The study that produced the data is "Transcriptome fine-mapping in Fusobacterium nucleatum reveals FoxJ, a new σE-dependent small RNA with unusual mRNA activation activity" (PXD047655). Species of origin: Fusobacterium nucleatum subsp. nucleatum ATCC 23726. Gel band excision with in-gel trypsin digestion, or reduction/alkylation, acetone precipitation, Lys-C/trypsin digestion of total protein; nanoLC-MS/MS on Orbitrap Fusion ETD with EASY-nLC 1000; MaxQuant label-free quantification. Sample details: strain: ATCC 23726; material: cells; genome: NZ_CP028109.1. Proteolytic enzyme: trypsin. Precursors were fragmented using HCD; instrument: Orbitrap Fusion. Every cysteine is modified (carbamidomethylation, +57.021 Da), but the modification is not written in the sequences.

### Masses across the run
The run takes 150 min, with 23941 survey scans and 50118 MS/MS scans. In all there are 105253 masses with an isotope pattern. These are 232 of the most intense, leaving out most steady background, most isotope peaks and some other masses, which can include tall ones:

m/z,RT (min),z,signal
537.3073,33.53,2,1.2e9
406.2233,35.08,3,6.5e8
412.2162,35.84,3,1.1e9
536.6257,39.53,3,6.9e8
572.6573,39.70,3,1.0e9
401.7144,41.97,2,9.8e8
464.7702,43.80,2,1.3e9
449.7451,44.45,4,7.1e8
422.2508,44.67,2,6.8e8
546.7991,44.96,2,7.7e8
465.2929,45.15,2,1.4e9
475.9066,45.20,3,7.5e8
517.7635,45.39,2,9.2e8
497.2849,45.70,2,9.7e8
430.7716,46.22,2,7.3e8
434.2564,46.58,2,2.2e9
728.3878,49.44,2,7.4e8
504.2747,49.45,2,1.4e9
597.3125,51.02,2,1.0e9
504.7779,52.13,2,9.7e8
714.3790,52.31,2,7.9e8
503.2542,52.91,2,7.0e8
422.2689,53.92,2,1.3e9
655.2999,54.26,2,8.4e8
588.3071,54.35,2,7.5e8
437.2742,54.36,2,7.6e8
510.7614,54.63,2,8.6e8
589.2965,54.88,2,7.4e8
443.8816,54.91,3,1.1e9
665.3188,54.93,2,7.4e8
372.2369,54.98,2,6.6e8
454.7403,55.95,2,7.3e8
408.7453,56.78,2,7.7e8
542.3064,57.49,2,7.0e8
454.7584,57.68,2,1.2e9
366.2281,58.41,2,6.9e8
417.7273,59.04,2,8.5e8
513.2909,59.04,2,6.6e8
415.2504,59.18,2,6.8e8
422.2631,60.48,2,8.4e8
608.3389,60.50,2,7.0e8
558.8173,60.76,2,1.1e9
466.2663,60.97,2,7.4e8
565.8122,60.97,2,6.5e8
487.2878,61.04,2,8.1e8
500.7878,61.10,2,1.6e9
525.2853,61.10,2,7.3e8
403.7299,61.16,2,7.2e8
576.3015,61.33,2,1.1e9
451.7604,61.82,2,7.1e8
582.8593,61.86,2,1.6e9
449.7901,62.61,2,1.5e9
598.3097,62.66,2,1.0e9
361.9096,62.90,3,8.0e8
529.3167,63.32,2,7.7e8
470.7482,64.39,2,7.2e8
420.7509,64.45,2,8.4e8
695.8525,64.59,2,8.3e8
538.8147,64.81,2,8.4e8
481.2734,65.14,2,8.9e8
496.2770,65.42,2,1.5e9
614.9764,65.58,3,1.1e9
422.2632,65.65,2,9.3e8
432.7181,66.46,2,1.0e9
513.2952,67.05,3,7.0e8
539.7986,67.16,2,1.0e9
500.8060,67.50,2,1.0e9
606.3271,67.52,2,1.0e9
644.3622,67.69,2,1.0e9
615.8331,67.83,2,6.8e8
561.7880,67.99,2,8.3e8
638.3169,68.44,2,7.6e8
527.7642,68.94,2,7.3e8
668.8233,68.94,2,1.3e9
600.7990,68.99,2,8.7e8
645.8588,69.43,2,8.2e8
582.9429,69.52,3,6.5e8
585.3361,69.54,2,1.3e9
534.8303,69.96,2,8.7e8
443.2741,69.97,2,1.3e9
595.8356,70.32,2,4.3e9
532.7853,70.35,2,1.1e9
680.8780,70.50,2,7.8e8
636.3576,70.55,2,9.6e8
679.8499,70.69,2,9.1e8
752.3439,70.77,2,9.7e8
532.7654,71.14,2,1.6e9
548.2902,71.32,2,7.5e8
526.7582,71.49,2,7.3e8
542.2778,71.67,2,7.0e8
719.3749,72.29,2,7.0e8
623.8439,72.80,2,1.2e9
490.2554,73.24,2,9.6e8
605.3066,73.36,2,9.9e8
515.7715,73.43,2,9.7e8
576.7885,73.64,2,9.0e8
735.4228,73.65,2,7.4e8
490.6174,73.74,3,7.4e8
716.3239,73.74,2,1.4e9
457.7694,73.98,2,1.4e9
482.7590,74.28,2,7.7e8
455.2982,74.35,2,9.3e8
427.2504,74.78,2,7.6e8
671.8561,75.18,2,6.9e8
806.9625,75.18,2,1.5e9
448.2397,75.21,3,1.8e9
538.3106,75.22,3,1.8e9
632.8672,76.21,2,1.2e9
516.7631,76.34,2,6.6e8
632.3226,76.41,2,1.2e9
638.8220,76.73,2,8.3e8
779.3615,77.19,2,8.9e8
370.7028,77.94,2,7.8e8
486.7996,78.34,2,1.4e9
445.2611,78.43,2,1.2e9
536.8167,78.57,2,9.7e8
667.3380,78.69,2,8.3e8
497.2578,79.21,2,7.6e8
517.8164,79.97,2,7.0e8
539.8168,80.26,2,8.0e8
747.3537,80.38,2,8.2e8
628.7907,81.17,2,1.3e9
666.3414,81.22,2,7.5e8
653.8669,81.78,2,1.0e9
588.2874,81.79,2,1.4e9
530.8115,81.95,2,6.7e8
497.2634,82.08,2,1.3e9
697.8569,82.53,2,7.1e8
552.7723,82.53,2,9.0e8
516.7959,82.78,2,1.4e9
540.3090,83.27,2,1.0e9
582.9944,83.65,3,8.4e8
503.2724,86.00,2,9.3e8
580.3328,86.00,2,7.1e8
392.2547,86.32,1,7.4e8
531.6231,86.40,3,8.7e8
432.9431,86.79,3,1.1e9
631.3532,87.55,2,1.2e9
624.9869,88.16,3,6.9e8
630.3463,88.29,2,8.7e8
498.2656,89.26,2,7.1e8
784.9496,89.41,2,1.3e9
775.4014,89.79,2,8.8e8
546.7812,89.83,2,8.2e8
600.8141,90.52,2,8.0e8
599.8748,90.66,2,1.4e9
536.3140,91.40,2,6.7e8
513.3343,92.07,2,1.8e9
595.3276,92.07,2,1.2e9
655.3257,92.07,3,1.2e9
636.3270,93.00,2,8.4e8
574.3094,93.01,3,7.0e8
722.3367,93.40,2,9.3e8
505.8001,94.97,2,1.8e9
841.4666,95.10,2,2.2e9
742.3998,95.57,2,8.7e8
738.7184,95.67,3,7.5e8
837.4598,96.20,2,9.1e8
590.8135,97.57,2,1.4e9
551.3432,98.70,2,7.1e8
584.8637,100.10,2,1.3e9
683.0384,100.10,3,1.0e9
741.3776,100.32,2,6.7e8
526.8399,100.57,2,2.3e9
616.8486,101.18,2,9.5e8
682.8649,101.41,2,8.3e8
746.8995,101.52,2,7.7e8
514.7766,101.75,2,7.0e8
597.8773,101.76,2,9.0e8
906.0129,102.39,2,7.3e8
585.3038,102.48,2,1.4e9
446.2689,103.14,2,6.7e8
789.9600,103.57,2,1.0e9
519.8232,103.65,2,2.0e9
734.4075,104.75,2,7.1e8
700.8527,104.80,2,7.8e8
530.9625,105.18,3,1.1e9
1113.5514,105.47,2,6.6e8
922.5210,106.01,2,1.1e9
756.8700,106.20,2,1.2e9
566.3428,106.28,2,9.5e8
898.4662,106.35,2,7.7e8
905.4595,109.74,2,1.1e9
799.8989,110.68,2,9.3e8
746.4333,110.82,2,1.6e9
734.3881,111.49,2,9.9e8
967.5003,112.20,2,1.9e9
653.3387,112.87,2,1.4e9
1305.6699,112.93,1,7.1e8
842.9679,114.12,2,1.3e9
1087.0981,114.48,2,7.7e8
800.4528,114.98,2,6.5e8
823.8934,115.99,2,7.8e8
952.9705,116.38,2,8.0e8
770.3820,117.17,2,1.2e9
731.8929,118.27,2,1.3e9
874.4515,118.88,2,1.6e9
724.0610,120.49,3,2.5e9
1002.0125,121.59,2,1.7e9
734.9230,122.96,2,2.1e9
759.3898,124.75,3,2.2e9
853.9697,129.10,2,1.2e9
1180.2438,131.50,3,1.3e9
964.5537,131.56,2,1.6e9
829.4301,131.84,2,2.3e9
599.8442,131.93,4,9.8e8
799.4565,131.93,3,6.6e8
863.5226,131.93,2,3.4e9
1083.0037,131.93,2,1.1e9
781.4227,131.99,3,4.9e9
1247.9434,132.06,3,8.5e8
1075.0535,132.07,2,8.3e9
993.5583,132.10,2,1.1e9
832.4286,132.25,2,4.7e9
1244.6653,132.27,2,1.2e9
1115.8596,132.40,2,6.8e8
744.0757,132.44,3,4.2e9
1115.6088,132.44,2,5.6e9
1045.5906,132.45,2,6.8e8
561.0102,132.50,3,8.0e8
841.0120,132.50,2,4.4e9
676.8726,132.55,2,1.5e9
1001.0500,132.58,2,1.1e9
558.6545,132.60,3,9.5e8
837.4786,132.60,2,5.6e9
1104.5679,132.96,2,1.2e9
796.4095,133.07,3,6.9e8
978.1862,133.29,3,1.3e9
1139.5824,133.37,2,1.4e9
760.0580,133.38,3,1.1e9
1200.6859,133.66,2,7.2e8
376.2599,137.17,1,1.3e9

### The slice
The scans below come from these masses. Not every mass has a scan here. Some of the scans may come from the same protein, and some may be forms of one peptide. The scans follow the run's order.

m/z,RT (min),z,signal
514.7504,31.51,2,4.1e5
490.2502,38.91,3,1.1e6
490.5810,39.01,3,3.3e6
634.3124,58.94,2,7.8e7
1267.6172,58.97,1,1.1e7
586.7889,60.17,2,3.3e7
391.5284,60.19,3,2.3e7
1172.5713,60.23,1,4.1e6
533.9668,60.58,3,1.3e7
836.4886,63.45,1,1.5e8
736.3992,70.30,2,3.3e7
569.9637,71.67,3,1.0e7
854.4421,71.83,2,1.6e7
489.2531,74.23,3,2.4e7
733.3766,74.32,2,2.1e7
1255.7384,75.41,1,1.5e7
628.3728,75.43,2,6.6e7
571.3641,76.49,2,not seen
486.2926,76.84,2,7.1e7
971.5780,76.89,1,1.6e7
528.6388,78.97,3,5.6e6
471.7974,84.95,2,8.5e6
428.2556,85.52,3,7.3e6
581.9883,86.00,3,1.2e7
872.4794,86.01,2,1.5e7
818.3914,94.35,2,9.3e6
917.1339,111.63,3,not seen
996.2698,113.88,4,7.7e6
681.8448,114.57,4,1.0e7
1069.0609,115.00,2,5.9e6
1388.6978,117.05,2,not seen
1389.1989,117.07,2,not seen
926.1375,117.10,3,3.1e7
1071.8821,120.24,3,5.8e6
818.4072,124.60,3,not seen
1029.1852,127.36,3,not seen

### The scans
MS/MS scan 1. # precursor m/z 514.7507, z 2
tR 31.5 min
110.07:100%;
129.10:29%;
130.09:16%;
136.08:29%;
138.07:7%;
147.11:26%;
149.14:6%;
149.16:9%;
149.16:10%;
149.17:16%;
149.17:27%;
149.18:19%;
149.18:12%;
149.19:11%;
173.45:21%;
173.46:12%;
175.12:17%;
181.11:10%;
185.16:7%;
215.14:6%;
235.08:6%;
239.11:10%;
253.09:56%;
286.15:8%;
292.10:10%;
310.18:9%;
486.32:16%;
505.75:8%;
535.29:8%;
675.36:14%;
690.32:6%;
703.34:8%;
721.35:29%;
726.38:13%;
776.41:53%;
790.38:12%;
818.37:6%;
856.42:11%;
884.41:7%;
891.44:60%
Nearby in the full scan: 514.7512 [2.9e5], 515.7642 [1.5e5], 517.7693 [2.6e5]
Possible identities:
* HDTCIVQR (99%)
Ion assignments: [(175.12, "y1"), (675.36, "y5"), (776.41, "y6"), (891.44, "y7"), (253.09, "b2"), (286.15, "y2-NH3"), (235.08, "b2-H2O"), (505.75, "precursor-H2O(2+)"), (110.07, "Imm-H")]

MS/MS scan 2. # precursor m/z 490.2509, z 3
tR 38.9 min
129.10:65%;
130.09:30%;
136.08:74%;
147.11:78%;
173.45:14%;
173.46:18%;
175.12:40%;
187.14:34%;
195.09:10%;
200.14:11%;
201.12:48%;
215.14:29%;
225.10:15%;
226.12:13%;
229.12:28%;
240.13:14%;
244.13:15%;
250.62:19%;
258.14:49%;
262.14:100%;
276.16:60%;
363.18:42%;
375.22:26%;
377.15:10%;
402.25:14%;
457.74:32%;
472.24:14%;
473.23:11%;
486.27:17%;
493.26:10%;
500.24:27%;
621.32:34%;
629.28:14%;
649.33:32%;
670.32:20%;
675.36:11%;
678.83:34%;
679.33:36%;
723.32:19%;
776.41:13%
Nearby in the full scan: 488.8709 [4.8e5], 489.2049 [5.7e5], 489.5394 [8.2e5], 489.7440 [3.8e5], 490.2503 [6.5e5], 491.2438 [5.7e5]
Relative to scan 1, this peptide measures about 440.24 Da heavier. Recurring here: that scan's y1, y5 and y6.
Possible identities:
* INGRHDTCIVQR (75%)
Ion assignments: [(175.12, "y1"), (402.25, "y3"), (675.36, "y5"), (776.41, "y6"), (621.32, "y10(2+)"), (200.14, "a2")]

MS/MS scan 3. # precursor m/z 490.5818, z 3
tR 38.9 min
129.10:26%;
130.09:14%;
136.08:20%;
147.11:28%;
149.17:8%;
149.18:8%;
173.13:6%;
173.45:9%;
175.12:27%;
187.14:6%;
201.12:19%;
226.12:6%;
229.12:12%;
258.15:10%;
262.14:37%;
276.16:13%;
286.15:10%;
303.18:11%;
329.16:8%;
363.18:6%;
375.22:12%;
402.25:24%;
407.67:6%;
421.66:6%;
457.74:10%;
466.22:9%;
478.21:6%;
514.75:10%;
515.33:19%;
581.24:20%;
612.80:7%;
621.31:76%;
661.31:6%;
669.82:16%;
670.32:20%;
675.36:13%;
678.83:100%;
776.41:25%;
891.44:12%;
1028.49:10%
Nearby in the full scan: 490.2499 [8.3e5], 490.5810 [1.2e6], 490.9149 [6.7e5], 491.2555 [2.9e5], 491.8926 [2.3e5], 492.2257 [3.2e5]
Against scan 1, the neutral mass is about 441.24 Da heavier. Recurring here: that scan's y1, y5, y6 and y7.
Possible identities:
* IN[Deamidated]GRHDTCIVQR (99%)
Ion assignments: [(175.12, "y1"), (303.18, "y2"), (402.25, "y3"), (515.33, "y4"), (675.36, "y5"), (776.41, "y6"), (891.44, "y7"), (1028.49, "y8"), (514.75, "y8(2+)"), (621.31, "y10(2+)"), (678.83, "y11(2+)"), (229.12, "b2"), (478.21, "b8(2+)"), (286.15, "y2-NH3"), (612.80, "y10-NH3(2+)"), (669.82, "y11-H2O(2+)"), (670.32, "y11-NH3(2+)"), (201.12, "a2"), (258.15, "a3"), (329.16, "int. N[Deamidated]GR"), (466.22, "int. N[Deamidated]GRH")]

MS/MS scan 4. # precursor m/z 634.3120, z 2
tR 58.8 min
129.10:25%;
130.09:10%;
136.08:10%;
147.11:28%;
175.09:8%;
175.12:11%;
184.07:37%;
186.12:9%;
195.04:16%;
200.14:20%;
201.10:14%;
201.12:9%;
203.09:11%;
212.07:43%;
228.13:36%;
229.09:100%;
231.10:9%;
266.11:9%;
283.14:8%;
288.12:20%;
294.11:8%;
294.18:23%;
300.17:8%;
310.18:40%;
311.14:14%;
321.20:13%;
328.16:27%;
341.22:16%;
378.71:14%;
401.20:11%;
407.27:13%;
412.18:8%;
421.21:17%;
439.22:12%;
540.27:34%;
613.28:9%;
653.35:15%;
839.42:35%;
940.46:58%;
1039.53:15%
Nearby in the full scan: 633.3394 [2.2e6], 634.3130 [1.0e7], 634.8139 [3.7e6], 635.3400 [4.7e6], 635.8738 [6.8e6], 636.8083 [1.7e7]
Possible identities:
* NNVTGEITEYK (99%)
Ion assignments: [(147.11, "y1"), (310.18, "y2"), (439.22, "y3"), (540.27, "y4"), (653.35, "y5"), (839.42, "y7"), (940.46, "y8"), (1039.53, "y9"), (229.09, "b2"), (328.16, "b3"), (129.10, "y1-H2O"), (130.09, "y1-NH3"), (421.21, "y3-H2O"), (212.07, "b2-NH3"), (311.14, "b3-NH3"), (412.18, "b4-NH3"), (201.10, "a2"), (300.17, "a3"), (201.12, "int. VT"), (231.10, "int. TE"), (288.12, "int. TGE"), (401.20, "int. TGEI"), (136.08, "Imm-Y")]

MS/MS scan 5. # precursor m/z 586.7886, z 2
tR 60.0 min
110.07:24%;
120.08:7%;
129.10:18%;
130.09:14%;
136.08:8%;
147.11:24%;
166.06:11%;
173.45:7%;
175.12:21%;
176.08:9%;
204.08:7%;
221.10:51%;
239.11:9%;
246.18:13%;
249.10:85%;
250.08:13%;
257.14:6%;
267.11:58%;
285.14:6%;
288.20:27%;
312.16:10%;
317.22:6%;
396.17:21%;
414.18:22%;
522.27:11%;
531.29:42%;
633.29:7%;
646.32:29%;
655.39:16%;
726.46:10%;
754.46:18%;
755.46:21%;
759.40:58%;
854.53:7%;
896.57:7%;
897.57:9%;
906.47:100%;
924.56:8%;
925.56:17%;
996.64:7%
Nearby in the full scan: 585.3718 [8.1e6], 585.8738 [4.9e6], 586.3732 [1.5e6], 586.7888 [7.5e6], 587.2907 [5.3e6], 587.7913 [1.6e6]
Possible identities:
* EHFLDNELR (99%)
Ion assignments: [(175.12, "y1"), (288.20, "y2"), (531.29, "y4"), (646.32, "y5"), (759.40, "y6"), (906.47, "y7"), (522.27, "y8(2+)"), (267.11, "b2"), (414.18, "b3"), (257.14, "y4-H2O(2+)"), (249.10, "b2-H2O"), (396.17, "b3-H2O"), (239.11, "a2"), (285.14, "int. HF"), (110.07, "Imm-H"), (120.08, "Imm-F")]
Likely also present: LRGTLNVVAVK, charge 2, m/z 585.37; its peaks: y1 147.11, y2 246.18, y3 317.22, b6 655.39, b7 754.46, b9 924.56

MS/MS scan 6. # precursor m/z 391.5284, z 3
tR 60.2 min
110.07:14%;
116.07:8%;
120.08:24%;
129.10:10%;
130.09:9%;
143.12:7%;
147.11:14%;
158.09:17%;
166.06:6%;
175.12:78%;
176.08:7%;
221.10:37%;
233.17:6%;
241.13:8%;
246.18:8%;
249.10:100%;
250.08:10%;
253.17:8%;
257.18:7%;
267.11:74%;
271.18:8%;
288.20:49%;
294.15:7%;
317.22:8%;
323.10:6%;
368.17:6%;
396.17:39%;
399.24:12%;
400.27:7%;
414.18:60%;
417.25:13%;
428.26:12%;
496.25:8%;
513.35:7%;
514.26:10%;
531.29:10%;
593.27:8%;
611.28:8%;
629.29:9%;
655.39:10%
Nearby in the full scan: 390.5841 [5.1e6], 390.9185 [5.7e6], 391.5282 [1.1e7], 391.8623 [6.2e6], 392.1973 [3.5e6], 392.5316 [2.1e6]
The same neutral mass as scan 5, at another charge and at about the same time. The peaks in common include that scan's b2, b3, y1, y2 and y4.
Possible identities:
* EHFLDNELR (99%)
Ion assignments: [(175.12, "y1"), (288.20, "y2"), (417.25, "y3"), (531.29, "y4"), (267.11, "b2"), (414.18, "b3"), (158.09, "y1-NH3"), (271.18, "y2-NH3"), (399.24, "y3-H2O"), (514.26, "y4-NH3"), (629.29, "y5-NH3"), (249.10, "b2-H2O"), (396.17, "b3-H2O"), (110.07, "Imm-H"), (120.08, "Imm-F")]

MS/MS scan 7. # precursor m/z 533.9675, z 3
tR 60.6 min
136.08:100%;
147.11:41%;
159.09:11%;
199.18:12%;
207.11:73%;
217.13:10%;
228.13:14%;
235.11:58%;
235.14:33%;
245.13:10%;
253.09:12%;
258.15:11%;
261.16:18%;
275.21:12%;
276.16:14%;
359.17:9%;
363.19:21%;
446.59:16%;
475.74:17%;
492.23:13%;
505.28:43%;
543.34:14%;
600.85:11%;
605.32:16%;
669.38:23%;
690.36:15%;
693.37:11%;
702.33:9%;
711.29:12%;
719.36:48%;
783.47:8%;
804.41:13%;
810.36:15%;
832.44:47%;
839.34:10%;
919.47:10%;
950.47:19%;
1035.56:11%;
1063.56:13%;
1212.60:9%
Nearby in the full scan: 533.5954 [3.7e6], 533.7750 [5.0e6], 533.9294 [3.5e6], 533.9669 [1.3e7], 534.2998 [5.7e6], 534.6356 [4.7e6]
Possible identities:
* YVHDLREELGIKK (99%)
Ion assignments: [(147.11, "y1"), (275.21, "y2"), (543.34, "y9(2+)"), (600.85, "y10(2+)"), (669.38, "y11(2+)"), (446.59, "y11(3+)"), (1212.60, "b10"), (245.13, "b2-H2O"), (235.14, "a2"), (136.08, "Imm-Y")]
Likely also present: AYINLESEK, charge 2, m/z 533.78; its peaks: b2 235.11, y2 276.16, y3 363.19, y4 492.23, y5 605.32, y6 719.36, y7 832.44

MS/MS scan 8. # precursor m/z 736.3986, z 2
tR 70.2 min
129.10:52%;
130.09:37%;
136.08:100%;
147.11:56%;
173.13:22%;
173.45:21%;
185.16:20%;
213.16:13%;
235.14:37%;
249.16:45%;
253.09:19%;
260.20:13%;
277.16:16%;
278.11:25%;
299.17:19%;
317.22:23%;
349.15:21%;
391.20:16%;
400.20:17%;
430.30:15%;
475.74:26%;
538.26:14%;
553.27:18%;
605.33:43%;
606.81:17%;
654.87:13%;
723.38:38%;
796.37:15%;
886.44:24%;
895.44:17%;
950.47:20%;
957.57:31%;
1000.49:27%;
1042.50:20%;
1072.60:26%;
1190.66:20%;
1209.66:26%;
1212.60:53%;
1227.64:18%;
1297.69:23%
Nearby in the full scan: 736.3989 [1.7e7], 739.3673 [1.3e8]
Compared with scan 7, the neutral mass is about 128.10 Da lighter. Shared peaks include scan 7's b10 and y1. Moved by the same mass, divided by the ion's charge: that scan's y11(2+) to 605.33 (y10(2+) here).
Possible identities:
* YVHDLREELGIK (99%)
Ion assignments: [(147.11, "y1"), (260.20, "y2"), (317.22, "y3"), (430.30, "y4"), (957.57, "y8"), (1072.60, "y9"), (1209.66, "y10"), (605.33, "y10(2+)"), (654.87, "y11(2+)"), (400.20, "b3"), (1042.50, "b8"), (1212.60, "b10"), (606.81, "b10(2+)"), (129.10, "y1-H2O"), (130.09, "y1-NH3"), (895.44, "b7-H2O"), (235.14, "a2"), (253.09, "int. HD"), (136.08, "Imm-Y")]

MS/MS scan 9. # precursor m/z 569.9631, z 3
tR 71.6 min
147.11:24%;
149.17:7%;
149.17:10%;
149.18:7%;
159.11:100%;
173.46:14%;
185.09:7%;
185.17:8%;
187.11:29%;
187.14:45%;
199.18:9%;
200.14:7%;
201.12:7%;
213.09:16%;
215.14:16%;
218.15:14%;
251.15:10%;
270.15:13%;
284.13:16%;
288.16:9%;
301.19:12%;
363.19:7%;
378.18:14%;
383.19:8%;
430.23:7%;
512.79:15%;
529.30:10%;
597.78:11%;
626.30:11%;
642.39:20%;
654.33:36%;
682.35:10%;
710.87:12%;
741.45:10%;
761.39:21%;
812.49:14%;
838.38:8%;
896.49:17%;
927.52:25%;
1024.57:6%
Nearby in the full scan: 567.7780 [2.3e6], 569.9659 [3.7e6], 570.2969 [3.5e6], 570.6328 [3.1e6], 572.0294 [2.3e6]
Possible identities:
* SVTIIAREPDFTCAK (99%)
Ion assignments: [(147.11, "y1"), (218.15, "y2"), (378.18, "y3"), (626.30, "y5"), (838.38, "y7"), (597.78, "y10(2+)"), (654.33, "y11(2+)"), (710.87, "y12(2+)"), (761.39, "y13(2+)"), (187.11, "b2"), (288.16, "b3"), (200.14, "y2-H2O"), (201.12, "y2-NH3"), (270.15, "b3-H2O"), (159.11, "a2"), (185.09, "int. PD-CO"), (187.14, "int. TI-CO"), (213.09, "int. PD"), (215.14, "int. TI")]

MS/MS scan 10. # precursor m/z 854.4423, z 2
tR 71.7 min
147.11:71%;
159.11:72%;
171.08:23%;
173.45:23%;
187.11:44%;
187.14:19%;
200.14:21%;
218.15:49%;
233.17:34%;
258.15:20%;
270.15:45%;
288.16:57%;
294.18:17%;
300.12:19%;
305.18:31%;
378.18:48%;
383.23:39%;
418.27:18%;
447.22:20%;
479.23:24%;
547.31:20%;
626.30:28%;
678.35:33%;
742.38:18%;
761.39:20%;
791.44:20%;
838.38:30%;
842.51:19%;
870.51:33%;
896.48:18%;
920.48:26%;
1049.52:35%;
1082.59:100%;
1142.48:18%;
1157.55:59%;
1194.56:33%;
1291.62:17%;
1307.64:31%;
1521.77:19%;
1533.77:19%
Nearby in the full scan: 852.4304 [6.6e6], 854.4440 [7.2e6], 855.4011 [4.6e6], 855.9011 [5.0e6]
Same neutral mass as scan 9, in a different charge state and at about the same time. The peaks in common include scan 9's b2, b3, y1, y2, y3, y5, y7 and y13(2+).
Possible identities:
* SVTIIAREPDFTCAK (99%)
Ion assignments: [(147.11, "y1"), (218.15, "y2"), (378.18, "y3"), (479.23, "y4"), (626.30, "y5"), (838.38, "y7"), (1194.56, "y10"), (1307.64, "y11"), (1521.77, "y13"), (761.39, "y13(2+)"), (187.11, "b2"), (288.16, "b3"), (870.51, "b8"), (1082.59, "b10"), (200.14, "y2-H2O"), (270.15, "b3-H2O"), (383.23, "b4-H2O"), (159.11, "a2"), (842.51, "a8")]
Likely also present: TSETNQEEIMELSAK, charge 2, m/z 855.40; its peaks: y3 305.18, y4 418.27, y5 547.31, y6 678.35, y7 791.44, y8 920.48, y9 1049.52, y11 1291.62

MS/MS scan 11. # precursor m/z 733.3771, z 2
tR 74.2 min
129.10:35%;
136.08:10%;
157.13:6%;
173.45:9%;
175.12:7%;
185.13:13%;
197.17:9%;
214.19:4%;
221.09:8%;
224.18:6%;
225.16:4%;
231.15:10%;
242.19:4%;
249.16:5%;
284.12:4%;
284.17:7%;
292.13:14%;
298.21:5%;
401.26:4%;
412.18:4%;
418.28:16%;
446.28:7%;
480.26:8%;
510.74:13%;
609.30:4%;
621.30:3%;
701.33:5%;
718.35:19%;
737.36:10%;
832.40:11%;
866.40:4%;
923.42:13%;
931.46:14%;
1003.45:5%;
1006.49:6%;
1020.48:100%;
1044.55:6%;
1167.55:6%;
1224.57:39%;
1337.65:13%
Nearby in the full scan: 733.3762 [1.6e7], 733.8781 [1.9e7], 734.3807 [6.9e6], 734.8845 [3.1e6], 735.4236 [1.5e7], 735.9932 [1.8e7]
Possible identities:
* KLGFPGEQEFTGR (99%)
Ion assignments: [(175.12, "y1"), (480.26, "y4"), (609.30, "y5"), (737.36, "y6"), (866.40, "y7"), (923.42, "y8"), (1020.48, "y9"), (510.74, "y9(2+)"), (1167.55, "y10"), (1224.57, "y11"), (1337.65, "y12"), (242.19, "b2"), (446.28, "b4"), (1003.45, "y9-NH3"), (224.18, "b2-H2O"), (225.16, "b2-NH3"), (214.19, "a2"), (418.28, "a4"), (284.12, "int. PGE"), (412.18, "int. PGEQ")]

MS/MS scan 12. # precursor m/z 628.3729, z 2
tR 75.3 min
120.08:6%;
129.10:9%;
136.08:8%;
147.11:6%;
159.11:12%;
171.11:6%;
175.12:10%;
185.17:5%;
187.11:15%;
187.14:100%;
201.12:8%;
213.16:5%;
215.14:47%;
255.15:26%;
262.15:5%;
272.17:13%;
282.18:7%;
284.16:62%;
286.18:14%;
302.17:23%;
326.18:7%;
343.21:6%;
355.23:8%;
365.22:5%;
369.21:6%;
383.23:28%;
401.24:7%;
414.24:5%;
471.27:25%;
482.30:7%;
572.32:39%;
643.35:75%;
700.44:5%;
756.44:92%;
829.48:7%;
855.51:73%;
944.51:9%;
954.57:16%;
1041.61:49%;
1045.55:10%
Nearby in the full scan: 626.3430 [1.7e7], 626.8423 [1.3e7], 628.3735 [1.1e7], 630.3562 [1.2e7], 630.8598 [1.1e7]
Possible identities:
* TLSVVIATGAAPR (99%)
Ion assignments: [(175.12, "y1"), (272.17, "y2"), (343.21, "y3"), (414.24, "y4"), (471.27, "y5"), (572.32, "y6"), (643.35, "y7"), (756.44, "y8"), (855.51, "y9"), (954.57, "y10"), (1041.61, "y11"), (215.14, "b2"), (302.17, "b3"), (401.24, "b4"), (255.15, "y2-NH3"), (326.18, "y3-NH3"), (284.16, "b3-H2O"), (383.23, "b4-H2O"), (482.30, "b5-H2O"), (187.14, "a2"), (159.11, "int. SV-CO"), (185.17, "int. VI-CO"), (187.11, "int. SV"), (201.12, "int. LS"), (213.16, "int. VI"), (286.18, "int. SVV")]

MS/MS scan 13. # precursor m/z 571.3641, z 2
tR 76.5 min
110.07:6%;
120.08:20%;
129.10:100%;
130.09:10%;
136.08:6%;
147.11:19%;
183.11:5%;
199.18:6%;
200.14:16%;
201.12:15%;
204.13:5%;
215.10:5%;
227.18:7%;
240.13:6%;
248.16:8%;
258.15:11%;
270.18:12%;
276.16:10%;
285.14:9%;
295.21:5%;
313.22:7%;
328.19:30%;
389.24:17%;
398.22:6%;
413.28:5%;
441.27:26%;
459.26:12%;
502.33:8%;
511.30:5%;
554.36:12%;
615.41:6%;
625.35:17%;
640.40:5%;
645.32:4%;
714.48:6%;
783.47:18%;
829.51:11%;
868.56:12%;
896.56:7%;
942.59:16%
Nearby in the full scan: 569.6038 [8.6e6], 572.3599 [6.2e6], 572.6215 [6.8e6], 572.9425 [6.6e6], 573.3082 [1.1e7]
Possible identities:
* AKLDVLIIEK (99%)
Ion assignments: [(147.11, "y1"), (276.16, "y2"), (389.24, "y3"), (502.33, "y4"), (615.41, "y5"), (714.48, "y6"), (829.51, "y7"), (942.59, "y8"), (200.14, "b2"), (313.22, "b3"), (640.40, "b6"), (129.10, "y1-H2O"), (130.09, "y1-NH3"), (258.15, "y2-H2O"), (183.11, "b2-NH3"), (295.21, "b3-H2O"), (328.19, "int. LDV"), (441.27, "int. LDVL")]

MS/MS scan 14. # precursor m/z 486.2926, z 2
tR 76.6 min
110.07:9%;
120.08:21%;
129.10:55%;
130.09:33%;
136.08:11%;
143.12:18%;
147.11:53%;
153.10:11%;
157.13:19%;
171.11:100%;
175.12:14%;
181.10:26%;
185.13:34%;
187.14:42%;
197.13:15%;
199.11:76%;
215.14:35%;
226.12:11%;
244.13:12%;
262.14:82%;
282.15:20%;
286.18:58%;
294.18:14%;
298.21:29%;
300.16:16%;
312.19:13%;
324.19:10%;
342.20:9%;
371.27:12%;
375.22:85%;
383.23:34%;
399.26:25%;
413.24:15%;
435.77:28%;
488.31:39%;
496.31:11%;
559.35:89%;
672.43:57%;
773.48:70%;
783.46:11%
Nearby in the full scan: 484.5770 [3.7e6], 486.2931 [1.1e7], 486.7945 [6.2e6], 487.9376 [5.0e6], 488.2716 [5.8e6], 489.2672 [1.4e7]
Possible identities:
* TPTIAILDK (99%)
Ion assignments: [(147.11, "y1"), (262.14, "y2"), (375.22, "y3"), (488.31, "y4"), (559.35, "y5"), (672.43, "y6"), (773.48, "y7"), (435.77, "y8(2+)"), (199.11, "b2"), (300.16, "b3"), (413.24, "b4"), (129.10, "y1-H2O"), (130.09, "y1-NH3"), (244.13, "y2-H2O"), (181.10, "b2-H2O"), (282.15, "b3-H2O"), (171.11, "a2"), (157.13, "int. IA-CO"), (185.13, "int. IA"), (187.14, "int. TI-CO"), (197.13, "int. TI-H2O"), (215.14, "int. TI"), (286.18, "int. TIA"), (294.18, "int. PTI-H2O"), (298.21, "int. IAI"), (312.19, "int. PTI"), (342.20, "int. ILD"), (383.23, "int. PTIA"), (399.26, "int. TIAI"), (496.31, "int. PTIAI")]

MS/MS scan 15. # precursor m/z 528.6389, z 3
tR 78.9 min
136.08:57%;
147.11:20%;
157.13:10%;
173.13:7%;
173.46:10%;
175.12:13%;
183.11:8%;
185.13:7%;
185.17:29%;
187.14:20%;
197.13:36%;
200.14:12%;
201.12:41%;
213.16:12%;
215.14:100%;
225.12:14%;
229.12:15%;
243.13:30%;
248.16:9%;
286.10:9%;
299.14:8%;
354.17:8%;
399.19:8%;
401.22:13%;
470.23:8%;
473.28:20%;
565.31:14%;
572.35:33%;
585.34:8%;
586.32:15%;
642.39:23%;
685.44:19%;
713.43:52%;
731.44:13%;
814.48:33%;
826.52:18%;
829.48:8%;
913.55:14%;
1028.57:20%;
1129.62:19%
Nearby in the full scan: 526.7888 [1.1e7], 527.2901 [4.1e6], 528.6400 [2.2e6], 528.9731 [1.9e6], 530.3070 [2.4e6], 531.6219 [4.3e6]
Possible identities:
* EIVITDSIALPERK (90%)
Ion assignments: [(147.11, "y1"), (642.39, "y5"), (713.43, "y6"), (826.52, "y7"), (913.55, "y8"), (1028.57, "y9"), (1129.62, "y10"), (565.31, "y10(2+)"), (243.13, "b2"), (225.12, "b2-H2O"), (215.14, "a2")]

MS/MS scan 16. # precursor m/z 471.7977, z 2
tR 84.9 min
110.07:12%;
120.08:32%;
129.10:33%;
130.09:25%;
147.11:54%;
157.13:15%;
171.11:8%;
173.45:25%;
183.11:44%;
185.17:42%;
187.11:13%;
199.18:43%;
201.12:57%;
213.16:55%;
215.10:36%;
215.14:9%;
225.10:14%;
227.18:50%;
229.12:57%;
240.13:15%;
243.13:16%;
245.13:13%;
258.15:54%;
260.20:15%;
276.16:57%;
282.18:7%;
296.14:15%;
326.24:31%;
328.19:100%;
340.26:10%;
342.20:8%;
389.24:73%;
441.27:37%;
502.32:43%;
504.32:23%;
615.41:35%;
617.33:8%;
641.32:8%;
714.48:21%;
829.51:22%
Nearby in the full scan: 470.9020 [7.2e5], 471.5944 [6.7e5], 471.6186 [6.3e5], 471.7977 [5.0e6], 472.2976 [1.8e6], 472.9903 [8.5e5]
Relative to scan 13, the neutral mass is about 199.13 Da lighter. Recurring here: that scan's y1, y2, y3, y4, y5, y6 and y7. Moved by the same mass: scan 13's b6 to 441.27 (b4 here).
Possible identities:
* LDVLIIEK (99%)
Ion assignments: [(147.11, "y1"), (276.16, "y2"), (389.24, "y3"), (502.32, "y4"), (615.41, "y5"), (714.48, "y6"), (829.51, "y7"), (229.12, "b2"), (328.19, "b3"), (441.27, "b4"), (129.10, "y1-H2O"), (130.09, "y1-NH3"), (258.15, "y2-H2O"), (201.12, "a2"), (185.17, "int. VL-CO"), (187.11, "int. DV-CO"), (199.18, "int. LI-CO"), (213.16, "int. VL"), (215.10, "int. DV"), (215.14, "int. IE-CO"), (227.18, "int. LI"), (243.13, "int. IE"), (326.24, "int. VLI"), (340.26, "int. LII")]

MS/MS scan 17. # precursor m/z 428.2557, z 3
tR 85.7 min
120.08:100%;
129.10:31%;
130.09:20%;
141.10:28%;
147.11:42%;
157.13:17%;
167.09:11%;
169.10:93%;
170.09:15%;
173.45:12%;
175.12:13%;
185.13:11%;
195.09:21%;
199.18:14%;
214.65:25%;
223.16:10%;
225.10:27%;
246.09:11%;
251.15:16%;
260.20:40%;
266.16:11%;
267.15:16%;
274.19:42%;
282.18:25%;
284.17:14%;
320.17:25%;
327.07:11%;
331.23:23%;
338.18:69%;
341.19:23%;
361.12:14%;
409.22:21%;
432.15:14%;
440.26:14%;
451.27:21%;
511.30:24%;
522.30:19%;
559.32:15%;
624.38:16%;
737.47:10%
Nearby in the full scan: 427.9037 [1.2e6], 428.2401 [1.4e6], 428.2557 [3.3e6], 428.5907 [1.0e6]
Possible identities:
* ISHLAFSVPAIK (99%)
Ion assignments: [(147.11, "y1"), (260.20, "y2"), (331.23, "y3"), (214.65, "y4(2+)"), (338.18, "b3"), (451.27, "b4"), (522.30, "b5"), (129.10, "y1-H2O"), (130.09, "y1-NH3"), (320.17, "b3-H2O"), (282.18, "int. PAI"), (409.22, "int. SHLA"), (120.08, "Imm-F")]

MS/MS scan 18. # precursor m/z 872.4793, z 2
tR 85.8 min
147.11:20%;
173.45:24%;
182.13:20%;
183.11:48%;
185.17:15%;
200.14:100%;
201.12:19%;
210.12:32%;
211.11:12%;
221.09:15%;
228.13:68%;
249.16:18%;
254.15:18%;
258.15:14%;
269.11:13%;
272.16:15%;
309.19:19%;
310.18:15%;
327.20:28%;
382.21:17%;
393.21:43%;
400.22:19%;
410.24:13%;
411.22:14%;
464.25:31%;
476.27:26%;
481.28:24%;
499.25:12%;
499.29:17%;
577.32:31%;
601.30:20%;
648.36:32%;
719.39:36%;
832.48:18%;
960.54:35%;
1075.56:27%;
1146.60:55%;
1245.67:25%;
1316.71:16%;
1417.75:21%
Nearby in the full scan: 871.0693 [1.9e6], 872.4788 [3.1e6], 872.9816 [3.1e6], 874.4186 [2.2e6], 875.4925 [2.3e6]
Possible identities:
* QVVTAVADGAIAATSIEK (99%)
Ion assignments: [(147.11, "y1"), (476.27, "y4"), (577.32, "y5"), (648.36, "y6"), (719.39, "y7"), (832.48, "y8"), (960.54, "y10"), (1075.56, "y11"), (1146.60, "y12"), (1245.67, "y13"), (1316.71, "y14"), (1417.75, "y15"), (228.13, "b2"), (327.20, "b3"), (499.29, "b5"), (258.15, "y2-H2O"), (210.12, "b2-H2O"), (211.11, "b2-NH3"), (309.19, "b3-H2O"), (310.18, "b3-NH3"), (410.24, "b4-H2O"), (411.22, "b4-NH3"), (481.28, "b5-H2O"), (200.14, "a2"), (183.11, "int. VT-H2O"), (201.12, "int. VT"), (254.15, "int. VTA-H2O"), (272.16, "int. VTA")]

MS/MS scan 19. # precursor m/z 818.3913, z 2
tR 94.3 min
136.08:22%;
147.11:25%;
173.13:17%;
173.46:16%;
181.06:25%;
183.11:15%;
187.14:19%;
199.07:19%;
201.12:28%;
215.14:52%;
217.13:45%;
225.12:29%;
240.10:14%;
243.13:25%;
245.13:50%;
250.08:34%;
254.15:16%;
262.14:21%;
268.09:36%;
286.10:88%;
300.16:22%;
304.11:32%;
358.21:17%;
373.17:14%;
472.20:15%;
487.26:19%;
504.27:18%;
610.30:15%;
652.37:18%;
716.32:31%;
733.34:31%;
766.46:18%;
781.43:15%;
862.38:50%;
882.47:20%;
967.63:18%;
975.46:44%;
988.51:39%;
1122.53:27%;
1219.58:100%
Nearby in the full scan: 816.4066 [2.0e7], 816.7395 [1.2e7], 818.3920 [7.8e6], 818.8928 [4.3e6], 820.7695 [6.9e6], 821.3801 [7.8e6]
Possible identities:
* ESSLPFIENDLEDK (99%)
Ion assignments: [(147.11, "y1"), (262.14, "y2"), (504.27, "y4"), (733.34, "y6"), (862.38, "y7"), (975.46, "y8"), (1122.53, "y9"), (1219.58, "y10"), (610.30, "y10(2+)"), (304.11, "b3"), (373.17, "y3-H2O"), (199.07, "b2-H2O"), (286.10, "b3-H2O"), (173.13, "int. SL-CO"), (183.11, "int. SL-H2O"), (201.12, "int. SL"), (215.14, "int. IE-CO"), (217.13, "int. PF-CO"), (225.12, "int. IE-H2O"), (243.13, "int. IE"), (245.13, "int. PF"), (358.21, "int. LPF"), (472.20, "int. IEND"), (487.26, "int. PFIE"), (716.32, "int. PFIEND")]

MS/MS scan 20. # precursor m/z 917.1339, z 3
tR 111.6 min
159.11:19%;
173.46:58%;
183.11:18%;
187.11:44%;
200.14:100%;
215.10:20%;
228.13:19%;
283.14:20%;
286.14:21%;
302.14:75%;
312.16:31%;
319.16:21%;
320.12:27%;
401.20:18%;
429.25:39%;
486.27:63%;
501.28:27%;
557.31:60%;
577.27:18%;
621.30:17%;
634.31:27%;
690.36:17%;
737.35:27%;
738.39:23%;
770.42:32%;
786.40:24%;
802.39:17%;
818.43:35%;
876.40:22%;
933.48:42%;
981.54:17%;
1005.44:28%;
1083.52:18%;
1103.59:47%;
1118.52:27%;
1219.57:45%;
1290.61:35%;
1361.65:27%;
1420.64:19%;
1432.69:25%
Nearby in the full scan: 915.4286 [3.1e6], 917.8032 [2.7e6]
Possible identities:
* YSSLPSGHELN[Deamidated]SFILGLYNVAGPGQK (80%)
Ion assignments: [(429.25, "y4"), (486.27, "y5"), (557.31, "y6"), (770.42, "y8"), (933.48, "y9"), (1103.59, "y11"), (1420.64, "b13"), (320.12, "b3-H2O"), (228.13, "int. VAG"), (283.14, "int. PGQ"), (621.30, "int. PSGHEL")]

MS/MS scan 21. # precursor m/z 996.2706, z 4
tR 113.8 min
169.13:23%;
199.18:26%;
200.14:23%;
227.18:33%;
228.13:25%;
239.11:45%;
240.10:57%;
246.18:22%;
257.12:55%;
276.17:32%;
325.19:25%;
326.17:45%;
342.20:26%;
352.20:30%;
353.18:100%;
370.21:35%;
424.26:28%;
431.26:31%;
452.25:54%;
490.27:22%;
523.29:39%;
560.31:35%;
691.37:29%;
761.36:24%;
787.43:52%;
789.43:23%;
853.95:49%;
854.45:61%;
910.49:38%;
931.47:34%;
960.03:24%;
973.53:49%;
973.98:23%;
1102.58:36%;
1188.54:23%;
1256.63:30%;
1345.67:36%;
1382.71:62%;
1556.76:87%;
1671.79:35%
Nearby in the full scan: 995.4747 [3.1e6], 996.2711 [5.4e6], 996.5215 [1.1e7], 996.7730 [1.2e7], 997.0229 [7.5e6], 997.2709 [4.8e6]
Possible identities:
* QQLVAVVDRFENPVEIVVFKDPNNEESVNIENAVK (90%)
Ion assignments: [(246.18, "y2"), (431.26, "y4"), (560.31, "y5"), (787.43, "y7"), (973.53, "y9"), (1102.58, "y10"), (1345.67, "y12"), (1556.76, "y14"), (1671.79, "y15"), (973.98, "y17(2+)"), (257.12, "b2"), (370.21, "b3"), (239.11, "b2-H2O"), (240.10, "b2-NH3"), (352.20, "b3-H2O"), (353.18, "b3-NH3"), (452.25, "b4-NH3"), (523.29, "b5-NH3"), (1382.71, "b12-NH3"), (691.37, "b12-H2O(2+)"), (789.43, "b14-H2O(2+)"), (853.95, "b15-H2O(2+)"), (910.49, "b16-H2O(2+)"), (960.03, "b17-H2O(2+)"), (200.14, "int. NI-CO"), (228.13, "int. NI"), (276.17, "int. FK"), (326.17, "int. PVE"), (342.20, "int. VEI"), (490.27, "int. VFKD"), (854.45, "b15-H2O(2+) M+1")]

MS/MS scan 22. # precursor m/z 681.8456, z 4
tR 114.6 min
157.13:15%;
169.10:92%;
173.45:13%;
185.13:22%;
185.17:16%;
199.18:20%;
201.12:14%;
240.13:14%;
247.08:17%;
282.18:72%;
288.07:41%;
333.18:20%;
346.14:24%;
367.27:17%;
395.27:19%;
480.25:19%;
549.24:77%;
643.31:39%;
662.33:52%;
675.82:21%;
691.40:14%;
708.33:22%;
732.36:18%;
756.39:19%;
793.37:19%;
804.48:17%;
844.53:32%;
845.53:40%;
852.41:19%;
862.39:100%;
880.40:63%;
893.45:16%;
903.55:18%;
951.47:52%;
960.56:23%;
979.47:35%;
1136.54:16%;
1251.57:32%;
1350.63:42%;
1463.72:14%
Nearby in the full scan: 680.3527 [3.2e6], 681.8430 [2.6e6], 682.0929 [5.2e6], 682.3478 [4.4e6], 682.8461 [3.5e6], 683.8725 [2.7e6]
Possible identities:
* NRYDIMSVPAIIVDDQHIYFGEK isolated at M+1 (99%)
Ion assignments: [(333.18, "y3"), (480.25, "y4"), (643.31, "y5"), (756.39, "y6"), (893.45, "y7"), (1136.54, "y9"), (1251.57, "y10"), (1350.63, "y11"), (675.82, "y11(2+)"), (1463.72, "y12"), (732.36, "y12(2+)"), (549.24, "b4"), (662.33, "b5"), (793.37, "b6"), (880.40, "b7"), (979.47, "b8"), (862.39, "b7-H2O"), (852.41, "a7"), (951.47, "a8"), (157.13, "int. AI-CO"), (169.10, "int. PA"), (185.13, "int. AI"), (282.18, "int. PAI"), (395.27, "int. PAII")]

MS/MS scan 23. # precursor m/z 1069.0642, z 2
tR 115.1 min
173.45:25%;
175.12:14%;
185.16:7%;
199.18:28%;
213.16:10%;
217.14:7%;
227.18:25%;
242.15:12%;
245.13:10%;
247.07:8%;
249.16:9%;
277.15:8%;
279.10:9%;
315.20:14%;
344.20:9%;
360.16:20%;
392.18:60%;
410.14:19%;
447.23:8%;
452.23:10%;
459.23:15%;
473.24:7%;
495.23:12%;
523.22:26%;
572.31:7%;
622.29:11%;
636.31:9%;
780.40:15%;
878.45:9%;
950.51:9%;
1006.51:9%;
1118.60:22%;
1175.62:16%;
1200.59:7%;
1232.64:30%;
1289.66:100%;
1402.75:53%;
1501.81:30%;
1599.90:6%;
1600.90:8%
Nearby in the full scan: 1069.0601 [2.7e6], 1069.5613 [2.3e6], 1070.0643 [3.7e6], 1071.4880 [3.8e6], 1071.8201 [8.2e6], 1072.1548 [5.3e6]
Possible identities:
* IYDMIVIGGGPAGLSAGIYGGR (99%)
Ion assignments: [(175.12, "y1"), (452.23, "y4"), (780.40, "y8"), (950.51, "y10"), (1118.60, "y12"), (1175.62, "y13"), (1232.64, "y14"), (1289.66, "y15"), (1402.75, "y16"), (1501.81, "y17"), (277.15, "b2"), (392.18, "b3"), (523.22, "b4"), (636.31, "b5"), (249.16, "a2"), (495.23, "a4"), (185.16, "int. IV-CO"), (213.16, "int. IV"), (217.14, "int. MI-CO"), (242.15, "int. AGL"), (245.13, "int. MI"), (247.07, "int. DM"), (279.10, "int. YD"), (344.20, "int. MIV"), (360.16, "int. DMI"), (410.14, "int. YDM"), (459.23, "int. DMIV")]

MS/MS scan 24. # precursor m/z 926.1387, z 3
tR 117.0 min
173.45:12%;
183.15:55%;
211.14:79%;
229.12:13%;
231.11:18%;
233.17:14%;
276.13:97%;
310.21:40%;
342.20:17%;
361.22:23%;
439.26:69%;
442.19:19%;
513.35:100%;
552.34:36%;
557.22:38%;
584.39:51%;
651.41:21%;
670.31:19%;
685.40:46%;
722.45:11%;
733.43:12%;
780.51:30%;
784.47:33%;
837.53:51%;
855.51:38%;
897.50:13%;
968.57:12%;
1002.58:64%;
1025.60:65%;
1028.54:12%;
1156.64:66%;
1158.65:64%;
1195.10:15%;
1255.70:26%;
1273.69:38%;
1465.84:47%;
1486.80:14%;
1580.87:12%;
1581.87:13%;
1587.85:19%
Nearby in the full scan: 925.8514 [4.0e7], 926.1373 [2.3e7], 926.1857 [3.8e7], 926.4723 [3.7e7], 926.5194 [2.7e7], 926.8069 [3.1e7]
Possible identities:
* AGFIPTNEDLMTNVDGVFAVGDIRPK (90%)
Ion assignments: [(513.35, "y4"), (685.40, "y6"), (784.47, "y7"), (855.51, "y8"), (1002.58, "y9"), (1273.69, "y12"), (1486.80, "y14"), (1587.85, "y15"), (276.13, "b3"), (442.19, "int. PTNE"), (557.22, "int. PTNED"), (670.31, "int. PTNEDL")]

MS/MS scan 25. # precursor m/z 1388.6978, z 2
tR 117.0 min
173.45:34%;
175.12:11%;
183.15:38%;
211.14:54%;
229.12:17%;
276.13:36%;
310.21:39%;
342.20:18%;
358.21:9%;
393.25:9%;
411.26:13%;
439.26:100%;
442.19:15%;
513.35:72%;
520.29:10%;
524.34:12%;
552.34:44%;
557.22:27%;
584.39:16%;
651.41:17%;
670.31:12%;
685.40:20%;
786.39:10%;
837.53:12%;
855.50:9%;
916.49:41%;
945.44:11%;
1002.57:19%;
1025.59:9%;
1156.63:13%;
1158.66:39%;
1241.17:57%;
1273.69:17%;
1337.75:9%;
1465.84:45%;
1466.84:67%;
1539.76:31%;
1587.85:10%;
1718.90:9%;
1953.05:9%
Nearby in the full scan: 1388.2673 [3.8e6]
Same neutral mass as scan 24, in a different charge state and at about the same time. The peaks in common include that scan's b3, y4, y6, y8, y9, y12 and y15.
Possible identities:
* AGFIPTNEDLMTNVDGVFAVGDIRPK (90%)
Ion assignments: [(513.35, "y4"), (685.40, "y6"), (855.50, "y8"), (1002.57, "y9"), (1158.66, "y11"), (1273.69, "y12"), (1587.85, "y15"), (1718.90, "y16"), (916.49, "y17(2+)"), (276.13, "b3"), (945.44, "b9"), (442.19, "int. PTNE"), (557.22, "int. PTNED"), (670.31, "int. PTNEDL")]

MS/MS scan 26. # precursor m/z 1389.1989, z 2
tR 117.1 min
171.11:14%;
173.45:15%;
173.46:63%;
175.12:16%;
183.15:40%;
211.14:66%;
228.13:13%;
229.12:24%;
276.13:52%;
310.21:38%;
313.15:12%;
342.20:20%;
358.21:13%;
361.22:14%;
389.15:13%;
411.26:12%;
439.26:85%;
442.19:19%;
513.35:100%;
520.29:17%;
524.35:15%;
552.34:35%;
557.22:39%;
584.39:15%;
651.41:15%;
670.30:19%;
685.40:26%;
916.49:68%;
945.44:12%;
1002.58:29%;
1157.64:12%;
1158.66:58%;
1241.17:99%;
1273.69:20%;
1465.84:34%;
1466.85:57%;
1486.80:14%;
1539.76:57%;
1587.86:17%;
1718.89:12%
Possible identities:
* AGFIPTNEDLMTNVDGVFAVGDIRPK isolated at M+1 (85%)
Ion assignments: [(513.35, "y4"), (685.40, "y6"), (1002.58, "y9"), (1158.66, "y11"), (1273.69, "y12"), (1486.80, "y14"), (1587.86, "y15"), (1718.89, "y16"), (916.49, "y17(2+)"), (276.13, "b3"), (228.13, "int. AVG"), (313.15, "int. PTN"), (442.19, "int. PTNE"), (557.22, "int. PTNED"), (670.30, "int. PTNEDL")]

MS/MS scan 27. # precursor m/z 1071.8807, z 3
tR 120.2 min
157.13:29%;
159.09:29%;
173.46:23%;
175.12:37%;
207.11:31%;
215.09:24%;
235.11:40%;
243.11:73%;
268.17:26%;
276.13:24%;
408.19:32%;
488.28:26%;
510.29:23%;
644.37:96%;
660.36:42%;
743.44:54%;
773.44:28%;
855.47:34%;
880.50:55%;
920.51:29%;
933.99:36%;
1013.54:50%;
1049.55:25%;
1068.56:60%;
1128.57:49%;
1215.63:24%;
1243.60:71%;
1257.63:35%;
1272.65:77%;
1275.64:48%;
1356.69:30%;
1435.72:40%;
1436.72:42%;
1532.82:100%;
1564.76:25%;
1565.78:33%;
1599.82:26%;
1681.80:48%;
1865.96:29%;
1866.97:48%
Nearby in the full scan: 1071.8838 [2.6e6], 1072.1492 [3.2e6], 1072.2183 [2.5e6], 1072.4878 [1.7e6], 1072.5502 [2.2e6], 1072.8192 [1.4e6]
Possible identities:
* GGQISLTSEVVNYPGILEISGSEFMTQTKK (60%)
Ion assignments: [(1243.60, "y11"), (1356.69, "y12"), (1865.96, "y17"), (243.11, "b3"), (1866.97, "y17 M+1")]

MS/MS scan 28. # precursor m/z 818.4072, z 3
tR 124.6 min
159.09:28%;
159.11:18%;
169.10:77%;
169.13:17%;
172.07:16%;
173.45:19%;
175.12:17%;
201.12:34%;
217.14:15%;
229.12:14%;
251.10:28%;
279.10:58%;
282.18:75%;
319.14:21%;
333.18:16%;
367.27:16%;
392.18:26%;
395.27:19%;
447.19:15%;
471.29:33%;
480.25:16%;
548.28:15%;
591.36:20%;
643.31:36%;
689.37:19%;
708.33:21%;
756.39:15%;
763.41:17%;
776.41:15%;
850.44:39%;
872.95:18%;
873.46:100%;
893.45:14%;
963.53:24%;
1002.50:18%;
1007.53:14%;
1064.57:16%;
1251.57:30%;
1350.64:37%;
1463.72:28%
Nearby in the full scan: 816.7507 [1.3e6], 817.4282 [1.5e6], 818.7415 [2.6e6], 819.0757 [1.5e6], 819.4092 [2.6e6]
Possible identities:
* YDIMSVPAIIVDDQHIYFGEK (99%)
Ion assignments: [(333.18, "y3"), (480.25, "y4"), (643.31, "y5"), (756.39, "y6"), (893.45, "y7"), (1251.57, "y10"), (1350.64, "y11"), (1463.72, "y12"), (872.95, "y15(2+)"), (279.10, "b2"), (392.18, "b3"), (251.10, "a2"), (282.18, "int. PAI"), (395.27, "int. PAII"), (447.19, "int. DIMS")]

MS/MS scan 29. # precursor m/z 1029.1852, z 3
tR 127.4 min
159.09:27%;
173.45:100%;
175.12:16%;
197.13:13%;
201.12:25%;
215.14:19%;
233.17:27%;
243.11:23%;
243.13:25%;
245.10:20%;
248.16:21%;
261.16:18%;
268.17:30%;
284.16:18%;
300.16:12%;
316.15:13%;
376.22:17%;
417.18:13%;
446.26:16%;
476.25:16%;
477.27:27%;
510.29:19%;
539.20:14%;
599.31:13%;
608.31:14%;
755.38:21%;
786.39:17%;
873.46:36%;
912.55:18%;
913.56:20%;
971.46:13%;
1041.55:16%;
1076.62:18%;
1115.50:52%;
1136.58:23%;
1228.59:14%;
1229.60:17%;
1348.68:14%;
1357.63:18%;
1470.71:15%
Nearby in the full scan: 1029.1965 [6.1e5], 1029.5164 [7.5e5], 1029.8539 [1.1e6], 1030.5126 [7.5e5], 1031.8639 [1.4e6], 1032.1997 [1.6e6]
Possible identities:
* GGQISLTSEVVNYPGILEISGSEFMTQTK (90%)
Ion assignments: [(248.16, "y2"), (376.22, "y3"), (477.27, "y4"), (608.31, "y5"), (755.38, "y6"), (971.46, "y8"), (1115.50, "y10"), (1228.59, "y11"), (1357.63, "y12"), (1470.71, "y13"), (243.11, "b3"), (1348.68, "b13"), (268.17, "int. PGI"), (316.15, "int. SEV"), (476.25, "int. VVNY"), (510.29, "int. PGILE"), (1229.60, "y11 M+1")]

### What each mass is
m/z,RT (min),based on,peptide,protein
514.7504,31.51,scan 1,HDTCIVQR,aroC
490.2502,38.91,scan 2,INGRHDTCIVQR (uncertain),"aroC, if the peptide is right"
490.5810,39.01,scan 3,IN[Deamidated]GRHDTCIVQR,aroC
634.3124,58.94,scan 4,NNVTGEITEYK,trxB
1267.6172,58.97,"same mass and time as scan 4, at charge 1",NNVTGEITEYK,trxB
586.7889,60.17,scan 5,EHFLDNELR,trxB
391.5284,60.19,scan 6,EHFLDNELR,trxB
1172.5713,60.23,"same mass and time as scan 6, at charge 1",EHFLDNELR,trxB
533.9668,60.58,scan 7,YVHDLREELGIKK,trxB
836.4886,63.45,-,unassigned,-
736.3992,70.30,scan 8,YVHDLREELGIK,trxB
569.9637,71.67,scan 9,SVTIIAREPDFTCAK,trxB
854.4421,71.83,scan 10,SVTIIAREPDFTCAK,trxB
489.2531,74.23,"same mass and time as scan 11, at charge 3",KLGFPGEQEFTGR,trxB
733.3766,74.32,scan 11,KLGFPGEQEFTGR,trxB
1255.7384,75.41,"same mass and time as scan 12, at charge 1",TLSVVIATGAAPR,trxB
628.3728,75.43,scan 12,TLSVVIATGAAPR,trxB
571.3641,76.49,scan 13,AKLDVLIIEK,trxB
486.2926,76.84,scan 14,TPTIAILDK,trxB
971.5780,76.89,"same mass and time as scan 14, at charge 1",TPTIAILDK,trxB
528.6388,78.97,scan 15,EIVITDSIALPERK,prs
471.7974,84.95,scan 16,LDVLIIEK,trxB
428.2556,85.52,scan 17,ISHLAFSVPAIK,aroC
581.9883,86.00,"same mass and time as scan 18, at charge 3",QVVTAVADGAIAATSIEK,trxB
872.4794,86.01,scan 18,QVVTAVADGAIAATSIEK,trxB
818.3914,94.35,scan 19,ESSLPFIENDLEDK,aroC
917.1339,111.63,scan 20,YSSLPSGHELN[Deamidated]SFILGLYNVAGPGQK (uncertain),"trxB, if the peptide is right"
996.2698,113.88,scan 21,QQLVAVVDRFENPVEIVVFKDPNNEESVNIENAVK,trxB
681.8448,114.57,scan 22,NRYDIMSVPAIIVDDQHIYFGEK isolated at M+1,trxB
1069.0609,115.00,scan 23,IYDMIVIGGGPAGLSAGIYGGR,trxB
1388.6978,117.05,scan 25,AGFIPTNEDLMTNVDGVFAVGDIRPK,trxB
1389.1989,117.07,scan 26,AGFIPTNEDLMTNVDGVFAVGDIRPK isolated at M+1,trxB
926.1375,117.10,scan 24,AGFIPTNEDLMTNVDGVFAVGDIRPK,trxB
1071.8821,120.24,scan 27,GGQISLTSEVVNYPGILEISGSEFMTQTKK (uncertain),"trxB, if the peptide is right"
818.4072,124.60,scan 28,YDIMSVPAIIVDDQHIYFGEK,trxB
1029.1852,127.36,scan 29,GGQISLTSEVVNYPGILEISGSEFMTQTK,trxB

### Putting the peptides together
- Scans 1, 3, 17 and 19: 4 peptides of Chorismate synthase (aroC, D5REH4). These scans cover residues 182-195, 237-248 and 328-339 of its 357 residues. Scan 2 may belong here too.
- Scans 4, 5, 6, 7, 8, 9, 10, 11, 12, 13, 14, 16, 18, 21, 22, 23, 24, 25, 26, 28 and 29: 17 peptides of Putative alkyl hydroperoxide reductase F subunit (trxB, D5RDF1). These scans cover residues 4-35, 39-67, 103-128, 168-182, 218-228, 259-284, 288-318, 334-377, 409-417 and 512-534 of its 545 residues. Scans 20 and 27 may belong here too.